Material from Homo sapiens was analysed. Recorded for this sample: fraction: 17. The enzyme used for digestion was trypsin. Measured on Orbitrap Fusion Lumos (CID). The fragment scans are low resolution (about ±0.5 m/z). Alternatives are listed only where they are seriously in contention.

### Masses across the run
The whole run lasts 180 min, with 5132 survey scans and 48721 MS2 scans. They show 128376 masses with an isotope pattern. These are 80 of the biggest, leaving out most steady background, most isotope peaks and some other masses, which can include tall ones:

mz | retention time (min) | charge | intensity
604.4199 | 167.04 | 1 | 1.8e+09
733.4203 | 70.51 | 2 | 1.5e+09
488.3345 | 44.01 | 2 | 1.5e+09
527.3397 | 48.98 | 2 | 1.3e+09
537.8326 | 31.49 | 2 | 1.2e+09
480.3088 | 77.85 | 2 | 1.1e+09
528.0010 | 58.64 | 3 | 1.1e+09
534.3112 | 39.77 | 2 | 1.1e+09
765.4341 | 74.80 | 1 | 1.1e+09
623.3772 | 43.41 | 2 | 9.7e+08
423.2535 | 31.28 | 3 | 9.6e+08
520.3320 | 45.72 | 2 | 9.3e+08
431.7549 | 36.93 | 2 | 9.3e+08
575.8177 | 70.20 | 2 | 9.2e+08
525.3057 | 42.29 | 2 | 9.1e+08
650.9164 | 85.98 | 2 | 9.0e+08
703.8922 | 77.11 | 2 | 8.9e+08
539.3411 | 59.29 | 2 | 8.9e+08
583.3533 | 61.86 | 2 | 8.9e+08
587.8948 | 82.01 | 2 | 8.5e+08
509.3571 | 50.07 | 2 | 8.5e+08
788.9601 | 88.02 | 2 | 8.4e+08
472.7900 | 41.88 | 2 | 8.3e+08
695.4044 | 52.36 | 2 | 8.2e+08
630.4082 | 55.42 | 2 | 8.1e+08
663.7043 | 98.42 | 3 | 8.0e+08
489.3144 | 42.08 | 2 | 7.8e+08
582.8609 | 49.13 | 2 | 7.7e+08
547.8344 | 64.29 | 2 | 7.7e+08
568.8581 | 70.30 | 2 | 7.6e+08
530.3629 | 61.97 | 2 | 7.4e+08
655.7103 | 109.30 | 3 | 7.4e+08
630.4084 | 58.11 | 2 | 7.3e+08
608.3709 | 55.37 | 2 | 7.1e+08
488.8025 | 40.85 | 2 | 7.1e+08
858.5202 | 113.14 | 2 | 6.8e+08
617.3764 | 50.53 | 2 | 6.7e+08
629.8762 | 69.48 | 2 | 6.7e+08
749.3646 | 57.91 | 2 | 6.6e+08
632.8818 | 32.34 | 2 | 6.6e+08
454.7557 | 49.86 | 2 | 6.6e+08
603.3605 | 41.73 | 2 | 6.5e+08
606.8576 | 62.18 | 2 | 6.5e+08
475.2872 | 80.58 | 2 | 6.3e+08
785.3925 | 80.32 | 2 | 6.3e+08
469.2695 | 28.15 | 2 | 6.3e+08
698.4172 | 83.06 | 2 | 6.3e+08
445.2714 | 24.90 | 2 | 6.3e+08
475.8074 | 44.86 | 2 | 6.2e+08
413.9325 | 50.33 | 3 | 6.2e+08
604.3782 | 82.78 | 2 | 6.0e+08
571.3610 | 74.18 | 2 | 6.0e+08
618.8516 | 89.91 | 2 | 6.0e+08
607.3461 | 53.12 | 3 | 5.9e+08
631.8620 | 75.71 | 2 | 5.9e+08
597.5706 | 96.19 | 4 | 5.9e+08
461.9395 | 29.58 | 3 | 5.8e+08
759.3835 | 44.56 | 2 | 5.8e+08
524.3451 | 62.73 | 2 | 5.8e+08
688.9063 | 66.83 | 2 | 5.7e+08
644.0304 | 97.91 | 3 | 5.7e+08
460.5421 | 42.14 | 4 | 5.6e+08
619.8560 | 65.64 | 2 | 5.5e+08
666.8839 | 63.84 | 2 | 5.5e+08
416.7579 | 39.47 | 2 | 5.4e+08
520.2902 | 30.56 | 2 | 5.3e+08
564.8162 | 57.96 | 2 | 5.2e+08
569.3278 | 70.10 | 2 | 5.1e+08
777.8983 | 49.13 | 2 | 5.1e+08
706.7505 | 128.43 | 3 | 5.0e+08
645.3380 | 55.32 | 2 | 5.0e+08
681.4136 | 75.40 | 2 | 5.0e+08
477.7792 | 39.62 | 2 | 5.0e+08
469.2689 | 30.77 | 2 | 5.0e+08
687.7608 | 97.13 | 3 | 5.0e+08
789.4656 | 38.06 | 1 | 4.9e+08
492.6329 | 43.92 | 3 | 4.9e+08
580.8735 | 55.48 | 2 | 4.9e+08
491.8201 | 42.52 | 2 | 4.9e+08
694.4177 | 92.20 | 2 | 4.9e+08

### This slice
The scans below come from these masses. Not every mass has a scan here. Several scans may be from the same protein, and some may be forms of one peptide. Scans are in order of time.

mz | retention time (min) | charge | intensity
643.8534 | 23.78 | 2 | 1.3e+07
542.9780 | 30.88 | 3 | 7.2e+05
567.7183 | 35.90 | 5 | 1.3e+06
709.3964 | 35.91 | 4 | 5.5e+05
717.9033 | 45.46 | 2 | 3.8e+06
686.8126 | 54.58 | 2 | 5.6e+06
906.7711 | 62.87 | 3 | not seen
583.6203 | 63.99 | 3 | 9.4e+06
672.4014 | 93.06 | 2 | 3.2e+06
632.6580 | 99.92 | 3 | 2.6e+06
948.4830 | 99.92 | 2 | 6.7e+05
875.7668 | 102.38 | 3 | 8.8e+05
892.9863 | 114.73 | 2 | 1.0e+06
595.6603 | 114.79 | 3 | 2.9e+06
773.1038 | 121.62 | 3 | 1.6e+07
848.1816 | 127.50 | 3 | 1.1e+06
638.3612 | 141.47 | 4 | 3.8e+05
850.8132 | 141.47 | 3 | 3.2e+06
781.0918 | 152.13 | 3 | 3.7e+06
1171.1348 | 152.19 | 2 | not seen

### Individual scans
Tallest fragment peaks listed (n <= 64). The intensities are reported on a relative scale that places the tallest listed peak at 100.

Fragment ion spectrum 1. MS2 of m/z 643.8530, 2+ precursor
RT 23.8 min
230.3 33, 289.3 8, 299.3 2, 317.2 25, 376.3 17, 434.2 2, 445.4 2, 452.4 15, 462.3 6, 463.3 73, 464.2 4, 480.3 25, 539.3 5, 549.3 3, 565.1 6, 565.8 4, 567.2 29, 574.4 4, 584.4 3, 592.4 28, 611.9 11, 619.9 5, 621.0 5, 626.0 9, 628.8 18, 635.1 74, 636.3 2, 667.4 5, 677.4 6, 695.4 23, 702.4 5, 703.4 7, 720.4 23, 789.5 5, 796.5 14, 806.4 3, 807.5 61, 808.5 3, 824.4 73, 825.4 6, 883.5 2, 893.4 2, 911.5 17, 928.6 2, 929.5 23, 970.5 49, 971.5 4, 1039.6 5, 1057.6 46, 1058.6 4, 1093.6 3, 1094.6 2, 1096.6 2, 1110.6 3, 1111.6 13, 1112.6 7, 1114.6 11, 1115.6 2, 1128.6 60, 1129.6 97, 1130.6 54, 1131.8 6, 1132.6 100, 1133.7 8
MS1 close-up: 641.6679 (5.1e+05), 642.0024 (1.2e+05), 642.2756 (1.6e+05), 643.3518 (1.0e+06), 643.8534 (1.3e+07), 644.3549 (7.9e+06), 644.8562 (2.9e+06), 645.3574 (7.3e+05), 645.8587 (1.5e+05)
ID: (+229.16)-SYSQESK(+229.16) - almost certain
From: G-rich sequence factor 1 (GRSF1, Q12849)
Matched peaks: 635.1: precursor-H2O++; 463.3: y2; 824.4: b5; 807.5: y5; 970.5: y6; 567.2: b3; 592.4: y3; 317.2: b1; 480.3: b2; 720.4: y4; 695.4: b4; 376.3: y1; 911.5: b6; 452.4: a2; 796.5: a5; 289.3: a1; 703.4: y4-NH3; 462.3: b2-H2O; 825.4: b5 M+1; 677.4: b4-H2O; 667.4: a4; 539.3: a3; 702.4: y4-H2O; 789.5: y5-H2O; 574.4: y3-H2O; 464.2: y2 M+1; 971.5: y6 M+1; 549.3: b3-H2O; 808.5: y5 M+1; 806.4: b5-H2O; 893.4: b6-H2O; 883.5: a6; 445.4: y2-H2O

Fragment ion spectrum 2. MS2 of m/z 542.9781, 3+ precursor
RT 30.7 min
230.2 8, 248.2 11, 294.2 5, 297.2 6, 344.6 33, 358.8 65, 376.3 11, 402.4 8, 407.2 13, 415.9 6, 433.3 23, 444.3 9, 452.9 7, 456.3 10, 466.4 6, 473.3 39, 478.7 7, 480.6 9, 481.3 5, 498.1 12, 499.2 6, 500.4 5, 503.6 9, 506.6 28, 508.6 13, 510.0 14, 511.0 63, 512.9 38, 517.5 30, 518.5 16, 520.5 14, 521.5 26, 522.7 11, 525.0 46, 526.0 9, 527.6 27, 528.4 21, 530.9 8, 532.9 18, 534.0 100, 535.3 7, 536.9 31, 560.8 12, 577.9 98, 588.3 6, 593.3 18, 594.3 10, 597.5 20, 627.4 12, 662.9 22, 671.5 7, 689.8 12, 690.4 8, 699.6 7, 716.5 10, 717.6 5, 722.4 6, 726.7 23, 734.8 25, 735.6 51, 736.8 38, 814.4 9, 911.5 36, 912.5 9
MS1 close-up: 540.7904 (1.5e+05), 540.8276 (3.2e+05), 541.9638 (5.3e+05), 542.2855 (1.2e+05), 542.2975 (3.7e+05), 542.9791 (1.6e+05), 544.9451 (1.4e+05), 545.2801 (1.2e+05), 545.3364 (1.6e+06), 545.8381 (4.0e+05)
ID: (+229.16)-K(+229.16)EPPEDVAQR - almost certain
From: tRNA (guanine(26)-N(2))-dimethyltransferase (TRMT1, Q9NXH9)
Matched peaks: 577.9: b6++; 358.8: b2++; 473.3: y4; 911.5: y8; 536.9: precursor-H2O+++; 662.9: b8++; 520.5: b5++; 627.4: b7++; 716.5: b2; 912.5: y8 M+1; 814.4: y7; 588.3: y5; 294.2: b1++; 717.6: b2 M+1

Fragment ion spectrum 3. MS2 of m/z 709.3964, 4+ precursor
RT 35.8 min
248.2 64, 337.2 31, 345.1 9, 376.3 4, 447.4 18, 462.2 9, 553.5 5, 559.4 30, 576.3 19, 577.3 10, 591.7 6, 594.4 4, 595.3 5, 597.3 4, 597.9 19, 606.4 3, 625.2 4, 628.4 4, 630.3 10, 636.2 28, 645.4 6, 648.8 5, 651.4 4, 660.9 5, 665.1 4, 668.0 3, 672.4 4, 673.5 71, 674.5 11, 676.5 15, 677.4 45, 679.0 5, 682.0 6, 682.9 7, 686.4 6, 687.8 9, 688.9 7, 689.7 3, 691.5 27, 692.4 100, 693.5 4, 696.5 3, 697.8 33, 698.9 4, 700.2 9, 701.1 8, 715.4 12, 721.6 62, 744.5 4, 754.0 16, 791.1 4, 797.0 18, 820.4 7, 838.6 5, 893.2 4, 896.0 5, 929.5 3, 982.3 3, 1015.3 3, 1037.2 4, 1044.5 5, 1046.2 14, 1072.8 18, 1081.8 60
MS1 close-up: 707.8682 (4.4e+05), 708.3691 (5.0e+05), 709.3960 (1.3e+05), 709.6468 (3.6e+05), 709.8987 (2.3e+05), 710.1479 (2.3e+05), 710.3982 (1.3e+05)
ID: (+229.16)-QRRPLRPQVVTDDDGQAPEAK(+229.16) - almost certain
From: Adipocyte plasma membrane-associated protein (APMAP, Q9HDC9)
Matched peaks: 673.5: y4; 721.6: b17+++ or b10-H2O++; 1081.8: b17++; 697.8: b16+++; 337.2: y4++; 559.4: b12+++ or y3-NH3; 636.2: b14+++; 597.9: b13+++; 576.3: y3; 1072.8: b17-H2O++; 447.4: y2; 797.0: b19+++; 754.0: b18+++; 1046.2: b16++; 674.5: y4 M+1; 896.0: b13++; 1044.5: y8; 838.6: b12++; 376.3: y1; 744.5: y5; 929.5: y7; 982.3: b15++

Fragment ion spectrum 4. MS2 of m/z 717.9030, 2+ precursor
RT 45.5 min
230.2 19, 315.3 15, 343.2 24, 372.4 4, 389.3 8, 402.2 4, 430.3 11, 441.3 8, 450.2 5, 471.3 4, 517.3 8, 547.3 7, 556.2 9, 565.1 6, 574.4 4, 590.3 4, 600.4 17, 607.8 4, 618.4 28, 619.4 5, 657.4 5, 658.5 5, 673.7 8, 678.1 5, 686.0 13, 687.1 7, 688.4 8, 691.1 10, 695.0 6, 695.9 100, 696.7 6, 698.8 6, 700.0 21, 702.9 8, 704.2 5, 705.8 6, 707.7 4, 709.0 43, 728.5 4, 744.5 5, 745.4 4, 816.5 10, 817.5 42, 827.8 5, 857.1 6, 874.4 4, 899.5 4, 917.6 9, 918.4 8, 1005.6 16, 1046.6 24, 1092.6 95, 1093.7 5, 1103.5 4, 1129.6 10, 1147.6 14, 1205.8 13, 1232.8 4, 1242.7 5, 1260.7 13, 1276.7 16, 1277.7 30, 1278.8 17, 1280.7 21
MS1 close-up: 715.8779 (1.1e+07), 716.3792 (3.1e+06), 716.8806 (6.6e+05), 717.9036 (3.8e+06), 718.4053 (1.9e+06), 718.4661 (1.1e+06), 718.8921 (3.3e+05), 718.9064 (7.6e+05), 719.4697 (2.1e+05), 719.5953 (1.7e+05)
ID: (+229.16)-ISSTPTTETIR - almost certain
From: ATPase family AAA domain-containing protein 5 (ATAD5, Q96QE3)
Matched peaks: 1092.6: y10; 709.0: precursor-H2O++; 817.5: y7; 618.4: b4; 1046.6: b8; 343.2: b1; 600.4: b4-H2O; 1005.6: y9; 315.3: a1; 1147.6: b9; 1260.7: b10; 430.3: b2; 816.5: b6; 1129.6: b9-H2O; 917.6: b7; 517.3: b3; 389.3: y3; 1093.7: y10 M+1; 1242.7: b10-H2O; 899.5: b7-H2O; 1232.8: a10

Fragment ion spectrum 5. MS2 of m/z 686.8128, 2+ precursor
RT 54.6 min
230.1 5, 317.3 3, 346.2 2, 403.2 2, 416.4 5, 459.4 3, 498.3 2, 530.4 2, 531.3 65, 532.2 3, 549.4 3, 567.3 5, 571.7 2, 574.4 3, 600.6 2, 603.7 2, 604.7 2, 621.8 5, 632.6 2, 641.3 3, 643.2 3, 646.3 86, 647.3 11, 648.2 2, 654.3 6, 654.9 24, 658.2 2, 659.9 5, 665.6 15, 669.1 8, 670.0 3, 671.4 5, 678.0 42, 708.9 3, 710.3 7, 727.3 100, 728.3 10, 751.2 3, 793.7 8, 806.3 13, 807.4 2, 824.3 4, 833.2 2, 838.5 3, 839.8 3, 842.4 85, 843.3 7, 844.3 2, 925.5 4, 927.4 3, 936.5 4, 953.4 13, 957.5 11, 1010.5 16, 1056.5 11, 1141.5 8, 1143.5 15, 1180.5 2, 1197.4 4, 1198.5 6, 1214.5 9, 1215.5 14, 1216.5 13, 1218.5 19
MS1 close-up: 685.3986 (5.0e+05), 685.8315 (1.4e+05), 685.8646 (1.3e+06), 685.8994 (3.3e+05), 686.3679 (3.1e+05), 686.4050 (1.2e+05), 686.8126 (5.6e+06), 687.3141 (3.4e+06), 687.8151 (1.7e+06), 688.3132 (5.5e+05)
ID: (+229.16)-SVDDC(+57.02)FGMGR - almost certain
From: Prolyl 4-hydroxylase subunit alpha-2 (P4HA2, O15460)
Matched peaks: 727.3: y6; 646.3: b4; 842.4: y7; 531.3: b3; 678.0: precursor-H2O++; 1010.5: b7; 806.3: b5; 953.4: b6; 957.5: y8; 1056.5: y9; 647.3: b4 M+1; 728.3: y6 M+1; 1141.5: b8; 843.3: y7 M+1; 710.3: y6-NH3; 1198.5: b9; 567.3: y5; 416.4: b2; 824.3: y7-H2O; 925.5: a6; 317.3: b1; 532.2: b3 M+1; 403.2: y4-NH3; 346.2: y3-NH3; 807.4: b5 M+1; 1180.5: b9-H2O

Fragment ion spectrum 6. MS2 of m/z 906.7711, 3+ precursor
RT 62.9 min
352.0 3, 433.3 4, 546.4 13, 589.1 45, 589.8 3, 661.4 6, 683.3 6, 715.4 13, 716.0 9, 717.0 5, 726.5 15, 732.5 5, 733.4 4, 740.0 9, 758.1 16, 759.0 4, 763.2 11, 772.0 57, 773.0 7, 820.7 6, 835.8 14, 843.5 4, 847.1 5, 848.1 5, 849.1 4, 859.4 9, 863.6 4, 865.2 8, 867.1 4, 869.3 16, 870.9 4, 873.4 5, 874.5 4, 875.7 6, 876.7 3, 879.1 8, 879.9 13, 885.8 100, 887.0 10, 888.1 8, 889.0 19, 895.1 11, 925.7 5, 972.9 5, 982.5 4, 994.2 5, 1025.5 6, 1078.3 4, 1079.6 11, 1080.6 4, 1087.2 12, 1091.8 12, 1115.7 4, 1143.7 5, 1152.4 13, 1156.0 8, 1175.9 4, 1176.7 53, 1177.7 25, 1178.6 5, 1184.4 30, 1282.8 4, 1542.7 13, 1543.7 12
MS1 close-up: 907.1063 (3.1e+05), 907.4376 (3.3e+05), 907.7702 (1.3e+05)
ID: (+42.01)-ATHGQTC(+57.02)ARPM(+15.99)C(+57.02)IPPSYADLGK(+229.16) - almost certain
From: Non-selective voltage-gated ion channel VDAC2 (VDAC2, P45880)
Matched peaks: 772.0: b13++; 1176.7: y9; 589.1: y9++; 1184.4: y19++; 1177.7: y9 M+1; 869.3: b8; 835.8: y20+++; 715.4: b12++; 546.4: y3; 1542.7: b13; 1087.2: b19++; 1091.8: y17++; 1543.7: b13 M+1; 1079.6: y8; 661.4: y4; 1025.5: b9; 994.2: b17++; 732.5: y5; 925.7: y14++; 1143.7: b20++; 433.3: y2; 982.5: y7; 1080.6: y8 M+1; 352.0: b3

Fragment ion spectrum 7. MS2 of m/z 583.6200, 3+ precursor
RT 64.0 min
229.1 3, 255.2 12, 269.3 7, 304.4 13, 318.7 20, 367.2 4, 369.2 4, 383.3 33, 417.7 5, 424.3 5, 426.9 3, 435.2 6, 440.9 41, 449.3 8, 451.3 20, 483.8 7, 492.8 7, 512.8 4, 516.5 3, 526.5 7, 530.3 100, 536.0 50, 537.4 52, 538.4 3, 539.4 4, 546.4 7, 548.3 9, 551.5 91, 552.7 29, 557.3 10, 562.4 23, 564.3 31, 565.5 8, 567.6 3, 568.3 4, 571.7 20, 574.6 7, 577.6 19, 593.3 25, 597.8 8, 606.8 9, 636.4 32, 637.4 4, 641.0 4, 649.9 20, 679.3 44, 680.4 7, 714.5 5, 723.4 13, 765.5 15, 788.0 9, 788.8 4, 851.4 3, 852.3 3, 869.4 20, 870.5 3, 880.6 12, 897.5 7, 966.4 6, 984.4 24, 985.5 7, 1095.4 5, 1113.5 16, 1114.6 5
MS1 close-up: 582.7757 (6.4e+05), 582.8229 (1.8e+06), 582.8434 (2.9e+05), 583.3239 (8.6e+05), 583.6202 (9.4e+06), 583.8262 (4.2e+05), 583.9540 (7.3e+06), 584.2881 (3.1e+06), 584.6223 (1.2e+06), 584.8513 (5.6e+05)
ID: (+229.16)-HGIVEDW(+3.99)DLM(+15.99)ER - highly likely
From: Actin-related protein 3 (ACTR3, P61158)
Matched peaks: 537.4: b3; 536.0: b7++; 679.3: y5; 440.9: b6++; 383.3: b5++; 636.4: b4; 564.3: y4; 593.3: b8++; 984.4: y7; 451.3: y3; 869.4: y6; 649.9: b9++; 318.7: b4++; 577.6: precursor-H2O+++; 1113.5: y8; 765.5: b5; 304.4: y2; 723.4: b10++; 880.6: b6; 557.3: y8++; 606.8: y9++; 548.3: y8-H2O++; 788.0: b11++; 565.5: y4 M+1; 597.8: y9-H2O++; 680.4: y5 M+1; 269.3: b3++; 985.5: y7 M+1; 492.8: y7++; 483.8: y7-H2O++; 966.4: y7-H2O; 435.2: y6++; 1114.6: y8 M+1; 424.3: b2; 367.2: b1; 637.4: b4 M+1; 870.5: y6 M+1; 851.4: y6-H2O; 538.4: b3 M+1

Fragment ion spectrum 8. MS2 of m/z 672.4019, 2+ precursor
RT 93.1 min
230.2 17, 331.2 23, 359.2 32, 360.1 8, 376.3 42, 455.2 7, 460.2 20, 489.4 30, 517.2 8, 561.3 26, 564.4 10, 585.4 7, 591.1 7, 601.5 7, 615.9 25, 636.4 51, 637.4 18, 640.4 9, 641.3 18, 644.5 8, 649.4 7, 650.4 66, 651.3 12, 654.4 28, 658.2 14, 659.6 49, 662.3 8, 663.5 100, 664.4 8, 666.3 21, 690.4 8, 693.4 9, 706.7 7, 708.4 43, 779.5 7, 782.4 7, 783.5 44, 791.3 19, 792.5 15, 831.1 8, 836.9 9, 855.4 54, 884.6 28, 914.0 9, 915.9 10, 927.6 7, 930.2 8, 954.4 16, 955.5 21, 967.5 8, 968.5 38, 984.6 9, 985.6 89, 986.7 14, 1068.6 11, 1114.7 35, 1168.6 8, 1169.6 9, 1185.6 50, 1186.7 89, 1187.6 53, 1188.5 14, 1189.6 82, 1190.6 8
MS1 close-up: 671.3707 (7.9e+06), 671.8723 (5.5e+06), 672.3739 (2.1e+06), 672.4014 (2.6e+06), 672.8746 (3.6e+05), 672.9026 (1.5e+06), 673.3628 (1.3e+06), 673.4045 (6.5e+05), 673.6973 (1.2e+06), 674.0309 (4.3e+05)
ID: (+229.16)-ETTFFLK(+229.16) - almost certain
From: ATPase family AAA domain-containing protein 5 (ATAD5, Q96QE3)
Matched peaks: 663.5: precursor-H2O++; 985.6: y6; 855.4: b5; 636.4: y3; 783.5: y4; 708.4: b4; 376.3: y1; 968.5: b6; 359.2: b1; 489.4: y2; 884.6: y5; 561.3: b3; 331.2: a1; 460.2: b2; 637.4: y3 M+1; 986.7: y6 M+1; 360.1: b1 M+1; 690.4: b4-H2O; 967.5: y6-H2O

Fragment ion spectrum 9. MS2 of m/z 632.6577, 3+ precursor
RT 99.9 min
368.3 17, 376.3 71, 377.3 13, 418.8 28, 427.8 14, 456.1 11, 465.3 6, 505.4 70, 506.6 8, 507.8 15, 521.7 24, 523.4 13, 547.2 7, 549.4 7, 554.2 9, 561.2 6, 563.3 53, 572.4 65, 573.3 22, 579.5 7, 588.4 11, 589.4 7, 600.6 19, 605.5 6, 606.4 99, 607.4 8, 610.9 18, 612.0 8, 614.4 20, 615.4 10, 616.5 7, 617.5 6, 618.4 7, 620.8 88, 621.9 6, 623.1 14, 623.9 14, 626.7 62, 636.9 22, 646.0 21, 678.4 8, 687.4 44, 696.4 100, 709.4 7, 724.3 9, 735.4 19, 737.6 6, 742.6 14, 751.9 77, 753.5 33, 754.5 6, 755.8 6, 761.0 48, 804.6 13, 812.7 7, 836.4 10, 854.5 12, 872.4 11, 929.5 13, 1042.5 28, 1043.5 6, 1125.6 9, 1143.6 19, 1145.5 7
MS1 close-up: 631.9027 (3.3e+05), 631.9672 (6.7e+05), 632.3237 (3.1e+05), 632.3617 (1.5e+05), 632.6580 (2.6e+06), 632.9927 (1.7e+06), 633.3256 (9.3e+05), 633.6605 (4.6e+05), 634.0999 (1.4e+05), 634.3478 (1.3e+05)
ID: (+229.16)-W(+3.99)C(+57.02)EYGLTFTEK(+229.16) - highly likely
From: Non-selective voltage-gated ion channel VDAC2 (VDAC2, P45880)
Matched peaks: 696.4: b9++; 606.4: y3; 751.9: b10-H2O++; 376.3: y1; 505.4: y2; 572.4: b7++; 626.7: precursor-H2O+++; 563.3: b7-H2O++; 761.0: b10++; 687.4: b9-H2O++; 753.5: y4; 1042.5: b6; 418.8: y5-H2O++; 521.7: b6++; 636.9: b8-H2O++; 646.0: b8++; 1143.6: b7; 735.4: y4-H2O; 427.8: y5++; 929.5: b5; 377.3: y1 M+1; 854.5: y5; 872.4: b4; 588.4: y3-H2O; 1125.6: b7-H2O; 607.4: y3 M+1; 709.4: b3; 1043.5: b6 M+1; 465.3: b5++; 754.5: y4 M+1

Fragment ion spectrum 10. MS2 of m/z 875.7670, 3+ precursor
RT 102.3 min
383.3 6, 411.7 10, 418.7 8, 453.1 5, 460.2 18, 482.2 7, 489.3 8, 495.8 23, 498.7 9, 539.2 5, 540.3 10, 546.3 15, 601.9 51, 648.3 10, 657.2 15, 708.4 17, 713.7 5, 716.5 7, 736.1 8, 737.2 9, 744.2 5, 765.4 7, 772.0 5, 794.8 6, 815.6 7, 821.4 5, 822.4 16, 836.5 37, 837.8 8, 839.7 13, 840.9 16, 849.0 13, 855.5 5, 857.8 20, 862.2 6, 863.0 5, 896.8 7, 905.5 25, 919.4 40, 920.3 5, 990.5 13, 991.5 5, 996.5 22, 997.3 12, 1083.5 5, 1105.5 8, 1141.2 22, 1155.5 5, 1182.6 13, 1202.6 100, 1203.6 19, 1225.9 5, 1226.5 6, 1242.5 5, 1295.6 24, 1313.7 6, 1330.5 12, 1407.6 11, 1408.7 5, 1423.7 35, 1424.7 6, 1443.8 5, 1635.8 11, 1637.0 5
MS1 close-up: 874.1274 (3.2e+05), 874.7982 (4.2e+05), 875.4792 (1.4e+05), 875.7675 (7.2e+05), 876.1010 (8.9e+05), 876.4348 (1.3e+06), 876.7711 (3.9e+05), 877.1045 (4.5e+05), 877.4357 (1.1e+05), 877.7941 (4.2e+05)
ID: (+229.16)-YFPAQC(+57.02)WLQPDAPGPGEHGLR - almost certain
From: ATPase SWSAP1 (SWSAP1, Q6NVH7)
Matched peaks: 1202.6: y12; 601.9: y12++; 919.4: y9; 836.5: b5; 1423.7: b9; 1295.6: b8; 495.8: y10++; 996.5: b6; 1141.2: b18++; 1203.6: y12 M+1; 460.2: y9++; 708.4: b4; 822.4: y8; 990.5: y10; 1182.6: b7; 997.3: b6 M+1; 1330.5: y13; 1635.8: b11; 411.7: y8++; 540.3: b2; 498.7: b6++; 418.7: b5++; 1105.5: y11; 482.2: y4; 815.6: y15++; 765.4: y7; 1313.7: y13-NH3; 383.3: y7++; 1424.7: b9 M+1; 920.3: y9 M+1; 1443.8: y14; 991.5: y10 M+1

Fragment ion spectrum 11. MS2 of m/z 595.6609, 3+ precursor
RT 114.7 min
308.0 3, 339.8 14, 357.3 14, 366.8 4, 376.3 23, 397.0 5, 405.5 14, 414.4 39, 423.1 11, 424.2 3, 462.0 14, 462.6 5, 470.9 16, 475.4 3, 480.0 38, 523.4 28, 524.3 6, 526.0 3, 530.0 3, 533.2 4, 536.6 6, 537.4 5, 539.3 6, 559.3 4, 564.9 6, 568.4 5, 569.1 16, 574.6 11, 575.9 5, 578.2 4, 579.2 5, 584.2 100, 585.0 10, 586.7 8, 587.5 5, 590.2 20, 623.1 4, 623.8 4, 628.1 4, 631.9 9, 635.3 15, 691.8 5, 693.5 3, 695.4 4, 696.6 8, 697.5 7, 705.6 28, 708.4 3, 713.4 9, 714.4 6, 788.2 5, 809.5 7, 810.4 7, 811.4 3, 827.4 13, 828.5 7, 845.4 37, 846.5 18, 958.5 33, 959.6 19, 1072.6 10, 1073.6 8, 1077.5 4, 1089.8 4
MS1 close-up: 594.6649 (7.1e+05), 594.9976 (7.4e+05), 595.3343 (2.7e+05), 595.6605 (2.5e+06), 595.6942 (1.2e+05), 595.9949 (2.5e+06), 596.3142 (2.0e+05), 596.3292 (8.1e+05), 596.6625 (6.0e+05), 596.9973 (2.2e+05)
ID: (+229.16)-EFEPLLNW(+3.99)M(+15.99)K(+229.16) - highly likely
From: Endoplasmin (HSP90B1, P14625)
Matched peaks: 414.4: b5-H2O++ or y4++; 480.0: b6++; 845.4: b5; 958.5: b6; 523.4: y2; 705.6: b9++; 376.3: y1; 959.6: b6 M+1; 846.5: b5 M+1; 470.9: y5++ or b6-H2O++; 635.3: b3; 357.3: y3++; 827.4: y4; 423.1: b5++; 1072.6: b7; 713.4: y3; 1073.6: b7 M+1; 809.5: y4-H2O; 828.5: y4 M+1; 524.3: y2 M+1; 575.9: y7++

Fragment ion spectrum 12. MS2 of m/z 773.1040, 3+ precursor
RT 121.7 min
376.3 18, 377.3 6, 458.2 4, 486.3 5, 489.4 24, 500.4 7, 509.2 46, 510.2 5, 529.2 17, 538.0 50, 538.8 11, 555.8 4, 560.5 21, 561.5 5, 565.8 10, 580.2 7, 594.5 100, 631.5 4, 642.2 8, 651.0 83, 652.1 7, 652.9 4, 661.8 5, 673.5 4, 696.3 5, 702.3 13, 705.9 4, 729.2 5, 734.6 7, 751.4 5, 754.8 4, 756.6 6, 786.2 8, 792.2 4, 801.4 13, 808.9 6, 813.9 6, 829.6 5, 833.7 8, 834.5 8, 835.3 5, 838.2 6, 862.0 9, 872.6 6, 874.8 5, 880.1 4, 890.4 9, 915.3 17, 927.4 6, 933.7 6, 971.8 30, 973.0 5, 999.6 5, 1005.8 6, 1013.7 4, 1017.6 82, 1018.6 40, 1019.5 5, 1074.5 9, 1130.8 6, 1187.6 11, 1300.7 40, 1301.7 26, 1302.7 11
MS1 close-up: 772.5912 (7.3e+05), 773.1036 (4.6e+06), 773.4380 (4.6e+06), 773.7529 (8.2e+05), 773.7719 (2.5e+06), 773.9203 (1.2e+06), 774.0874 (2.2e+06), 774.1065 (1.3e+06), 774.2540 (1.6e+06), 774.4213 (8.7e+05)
ID: (+229.16)-AGNTEPQFIIPSC(+57.02)IAIK(+229.16) - almost certain
From: Actin-related protein 3 (ACTR3, P61158)
Matched peaks: 594.5: b9++; 651.0: b10++; 1017.6: y7; 538.0: b8++; 509.2: y7++; 1300.7: b10; 1018.6: y7 M+1; 971.8: b16++; 1301.7: b10 M+1; 489.4: y2; 560.5: y3; 376.3: y1; 915.3: b15++ or y14-NH3++; 702.3: b5; 1187.6: b9; 565.8: y8++; 1074.5: b8; 833.7: y5; 377.3: y1 M+1; 1130.8: y8; 927.4: b7; 561.5: y3 M+1; 999.6: y7-H2O; 673.5: y4

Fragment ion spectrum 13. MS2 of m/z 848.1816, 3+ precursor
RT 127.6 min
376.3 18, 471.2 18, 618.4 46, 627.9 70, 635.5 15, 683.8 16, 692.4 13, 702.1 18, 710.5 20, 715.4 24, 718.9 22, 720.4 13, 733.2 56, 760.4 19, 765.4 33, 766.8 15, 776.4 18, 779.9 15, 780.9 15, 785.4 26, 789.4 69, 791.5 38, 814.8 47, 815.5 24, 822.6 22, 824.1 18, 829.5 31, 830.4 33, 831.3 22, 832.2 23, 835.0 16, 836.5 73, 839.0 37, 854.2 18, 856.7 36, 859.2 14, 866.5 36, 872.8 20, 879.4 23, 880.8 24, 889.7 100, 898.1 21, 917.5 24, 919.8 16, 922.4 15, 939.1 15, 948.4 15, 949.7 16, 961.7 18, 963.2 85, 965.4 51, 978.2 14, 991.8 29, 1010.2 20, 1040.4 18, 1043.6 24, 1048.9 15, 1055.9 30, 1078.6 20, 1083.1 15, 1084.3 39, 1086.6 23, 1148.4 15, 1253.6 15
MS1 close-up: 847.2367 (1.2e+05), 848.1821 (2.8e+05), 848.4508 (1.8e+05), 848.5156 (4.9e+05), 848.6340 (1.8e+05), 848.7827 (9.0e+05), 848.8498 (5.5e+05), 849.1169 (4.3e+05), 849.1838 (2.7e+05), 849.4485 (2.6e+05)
ID: (+229.16)-K(+229.16)QLLQANPILEAFGNAK(+229.16) - almost certain
From: Myosin-11 (MYH11, P35749)
Matched peaks: 889.7: b12++; 963.2: b13++; 836.5: y6; 627.9: b7++; 789.4: b10++; 733.2: b9++; 965.4: y7; 618.4: y4; 1084.3: b16++; 765.4: y5; 991.8: b14++; 715.4: b2; 1078.6: y8; 702.1: y11++; 854.2: b11++; 471.2: b4++; 376.3: y1; 1048.9: b15++; 948.4: y7-NH3

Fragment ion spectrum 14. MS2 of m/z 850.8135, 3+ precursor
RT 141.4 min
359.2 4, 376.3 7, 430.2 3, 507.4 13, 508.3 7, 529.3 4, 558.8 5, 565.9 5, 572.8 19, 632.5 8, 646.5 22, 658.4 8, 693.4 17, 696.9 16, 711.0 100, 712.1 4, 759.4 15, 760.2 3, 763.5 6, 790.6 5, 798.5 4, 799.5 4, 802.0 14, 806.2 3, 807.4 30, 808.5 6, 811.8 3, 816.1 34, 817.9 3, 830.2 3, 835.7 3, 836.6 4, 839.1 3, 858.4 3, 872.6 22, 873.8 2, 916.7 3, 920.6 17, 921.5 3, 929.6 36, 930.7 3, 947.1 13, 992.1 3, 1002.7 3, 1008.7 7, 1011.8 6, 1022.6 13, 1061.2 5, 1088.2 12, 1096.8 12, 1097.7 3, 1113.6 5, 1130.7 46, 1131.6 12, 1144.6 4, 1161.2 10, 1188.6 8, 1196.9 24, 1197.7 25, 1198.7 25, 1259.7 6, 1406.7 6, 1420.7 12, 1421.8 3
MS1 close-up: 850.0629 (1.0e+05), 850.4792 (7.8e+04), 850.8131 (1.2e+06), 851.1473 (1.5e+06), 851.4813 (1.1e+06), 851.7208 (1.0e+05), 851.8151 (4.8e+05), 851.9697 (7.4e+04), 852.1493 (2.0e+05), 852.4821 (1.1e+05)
ID: (+229.16)-EAVEK(+229.16)EFEPLLNWMK(+229.16) - almost certain
From: Endoplasmin (HSP90B1, P14625)
Matched peaks: 711.0: b8++; 1130.7: y7; 929.6: b12++; 816.1: b10++; 807.4: y4; 646.5: b7++; 872.6: b11++; 572.8: b6++; 693.4: y3; 920.6: y5; 759.4: b9++ or y10-H2O++; 507.4: y2; 1022.6: b13++; 947.1: y11++; 1131.6: y7 M+1; 1096.8: y14++; 1420.7: b8; 1088.2: b14++; 658.4: b4; 376.3: y1; 1011.8: y12++; 808.5: y4 M+1; 1406.7: y9; 1259.7: y8; 1113.6: y7-NH3; 1061.2: y13++; 565.9: y7++; 359.2: b1; 1144.6: b6; 529.3: b3; 1421.8: b8 M+1; 430.2: b2; 921.5: y5 M+1

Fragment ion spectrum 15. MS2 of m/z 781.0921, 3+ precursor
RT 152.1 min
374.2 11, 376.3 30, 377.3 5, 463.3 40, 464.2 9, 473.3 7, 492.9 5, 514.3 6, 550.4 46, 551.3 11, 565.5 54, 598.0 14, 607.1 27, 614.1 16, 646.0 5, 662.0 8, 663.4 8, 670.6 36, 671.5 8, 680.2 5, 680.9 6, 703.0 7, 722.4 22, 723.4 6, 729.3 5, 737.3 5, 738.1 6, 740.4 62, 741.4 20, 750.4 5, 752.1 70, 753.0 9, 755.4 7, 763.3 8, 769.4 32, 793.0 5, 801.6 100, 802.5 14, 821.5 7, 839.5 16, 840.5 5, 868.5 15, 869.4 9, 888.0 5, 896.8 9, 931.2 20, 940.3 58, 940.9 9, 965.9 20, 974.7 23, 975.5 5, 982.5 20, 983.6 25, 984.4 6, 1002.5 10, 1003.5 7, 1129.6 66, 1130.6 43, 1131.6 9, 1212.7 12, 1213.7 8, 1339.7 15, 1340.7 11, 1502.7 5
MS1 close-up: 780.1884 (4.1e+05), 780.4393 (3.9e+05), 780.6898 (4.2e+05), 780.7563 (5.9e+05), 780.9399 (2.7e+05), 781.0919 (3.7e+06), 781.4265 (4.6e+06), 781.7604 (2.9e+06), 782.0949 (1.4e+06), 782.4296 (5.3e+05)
ID: (+229.16)-YSQFINFPIYVW(+3.99)SSK(+229.16) - highly likely
From: Endoplasmin (HSP90B1, P14625)
Matched peaks: 801.6: b11++; 752.1: b10++; 1129.6: b7; 740.4: y4; 940.3: b13++; 565.5: b7++; 550.4: y3; 1130.6: b7 M+1; 463.3: y2; 670.6: b9++; 376.3: y1; 607.1: y8++; 983.6: b14++; 974.7: b14-H2O++ or y14++; 722.4: y4-H2O; 931.2: b13-H2O++ or y13++; 982.5: b6; 741.4: y4 M+1; 839.5: y5; 614.1: b8++; 868.5: b5; 1339.7: b9; 598.0: y8-H2O++; 1212.7: y8; 1340.7: b9 M+1; 551.3: y3 M+1; 1002.5: y6; 896.8: b12++; 464.2: y2 M+1; 869.4: b5 M+1; 1213.7: y8 M+1; 1003.5: y6 M+1; 755.4: b4; 821.5: y5-H2O; 680.2: y9++; 377.3: y1 M+1; 1502.7: b10

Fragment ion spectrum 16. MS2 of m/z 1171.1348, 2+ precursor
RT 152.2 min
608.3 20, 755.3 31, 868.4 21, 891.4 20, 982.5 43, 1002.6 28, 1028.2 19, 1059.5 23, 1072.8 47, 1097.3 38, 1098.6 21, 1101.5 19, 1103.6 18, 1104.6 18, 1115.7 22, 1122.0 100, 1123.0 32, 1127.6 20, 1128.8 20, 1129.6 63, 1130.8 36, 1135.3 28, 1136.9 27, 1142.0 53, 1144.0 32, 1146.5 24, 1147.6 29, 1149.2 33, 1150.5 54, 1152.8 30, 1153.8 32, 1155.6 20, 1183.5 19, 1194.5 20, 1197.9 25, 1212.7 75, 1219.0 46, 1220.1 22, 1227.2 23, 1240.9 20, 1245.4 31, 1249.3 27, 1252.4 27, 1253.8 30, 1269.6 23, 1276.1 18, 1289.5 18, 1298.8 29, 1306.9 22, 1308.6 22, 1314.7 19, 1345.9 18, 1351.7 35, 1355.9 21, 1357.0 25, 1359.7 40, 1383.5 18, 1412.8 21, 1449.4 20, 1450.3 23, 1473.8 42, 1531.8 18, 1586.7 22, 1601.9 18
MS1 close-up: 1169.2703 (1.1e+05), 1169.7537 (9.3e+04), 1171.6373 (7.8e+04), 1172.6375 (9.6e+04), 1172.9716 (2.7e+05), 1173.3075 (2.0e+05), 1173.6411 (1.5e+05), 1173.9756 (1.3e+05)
The same neutral mass as scan 15, in a different charge state and at about the same time. Shared peaks include scan 15's b4, b5, b6, b7, y6 and y8.
ID: (+229.16)-YSQFINFPIYVW(+3.99)SSK(+229.16) - highly likely
From: Endoplasmin (HSP90B1, P14625)
Matched peaks: 1212.7: y8; 1129.6: b7; 982.5: b6; 1473.8: y10; 1359.7: y9; 755.3: b4; 1002.6: y6; 1586.7: y11; 1115.7: y7; 868.4: b5; 1098.6: y7-NH3; 608.3: b3; 1601.9: b11

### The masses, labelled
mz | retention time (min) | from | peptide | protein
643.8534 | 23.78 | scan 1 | (+229.16)-SYSQESK(+229.16) | GRSF1
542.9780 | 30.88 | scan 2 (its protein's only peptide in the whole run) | (+229.16)-K(+229.16)EPPEDVAQR | TRMT1 (rests on one peptide)
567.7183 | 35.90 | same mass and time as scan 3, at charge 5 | (+229.16)-QRRPLRPQVVTDDDGQAPEAK(+229.16) | APMAP
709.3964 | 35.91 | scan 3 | (+229.16)-QRRPLRPQVVTDDDGQAPEAK(+229.16) | APMAP
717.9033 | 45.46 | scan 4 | (+229.16)-ISSTPTTETIR | ATAD5
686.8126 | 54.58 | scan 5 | (+229.16)-SVDDC(+57.02)FGMGR | P4HA2
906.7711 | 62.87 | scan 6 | (+42.01)-ATHGQTC(+57.02)ARPM(+15.99)C(+57.02)IPPSYADLGK(+229.16) | VDAC2
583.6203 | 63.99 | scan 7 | (+229.16)-HGIVEDW(+3.99)DLM(+15.99)ER | ACTR3
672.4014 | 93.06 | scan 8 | (+229.16)-ETTFFLK(+229.16) | ATAD5
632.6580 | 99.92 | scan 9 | (+229.16)-W(+3.99)C(+57.02)EYGLTFTEK(+229.16) | VDAC2
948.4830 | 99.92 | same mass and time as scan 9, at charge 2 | (+229.16)-W(+3.99)C(+57.02)EYGLTFTEK(+229.16) | VDAC2
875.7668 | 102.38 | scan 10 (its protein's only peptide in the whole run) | (+229.16)-YFPAQC(+57.02)WLQPDAPGPGEHGLR | SWSAP1 (rests on one peptide)
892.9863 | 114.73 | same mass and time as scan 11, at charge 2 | (+229.16)-EFEPLLNW(+3.99)M(+15.99)K(+229.16) | HSP90B1
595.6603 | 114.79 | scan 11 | (+229.16)-EFEPLLNW(+3.99)M(+15.99)K(+229.16) | HSP90B1
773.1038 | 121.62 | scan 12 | (+229.16)-AGNTEPQFIIPSC(+57.02)IAIK(+229.16) | ACTR3
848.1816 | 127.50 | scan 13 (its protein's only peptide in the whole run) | (+229.16)-K(+229.16)QLLQANPILEAFGNAK(+229.16) | MYH11 (rests on one peptide)
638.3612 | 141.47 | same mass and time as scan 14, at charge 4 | (+229.16)-EAVEK(+229.16)EFEPLLNWMK(+229.16) | HSP90B1
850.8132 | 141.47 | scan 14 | (+229.16)-EAVEK(+229.16)EFEPLLNWMK(+229.16) | HSP90B1
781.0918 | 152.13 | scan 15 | (+229.16)-YSQFINFPIYVW(+3.99)SSK(+229.16) | HSP90B1
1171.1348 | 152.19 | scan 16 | (+229.16)-YSQFINFPIYVW(+3.99)SSK(+229.16) | HSP90B1

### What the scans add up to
- Scans 4 and 8: 2 peptides of ATPase family AAA domain-containing protein 5 (ATAD5, Q96QE3). These scans cover residues 504-510 and 600-610 of its 1844 residues.
- Scans 6 and 9: 2 peptides of Non-selective voltage-gated ion channel VDAC2 (VDAC2, P45880). These scans cover residues 2-23 and 75-85 of its 294 residues.
- Scans 7 and 12: 2 peptides of Actin-related protein 3 (ACTR3, P61158). These scans cover residues 22-38 and 80-91 of its 418 residues.
- Scans 11, 14, 15 and 16: 3 peptides of Endoplasmin (HSP90B1, P14625). These scans cover residues 271-285 and 609-623 of its 803 residues.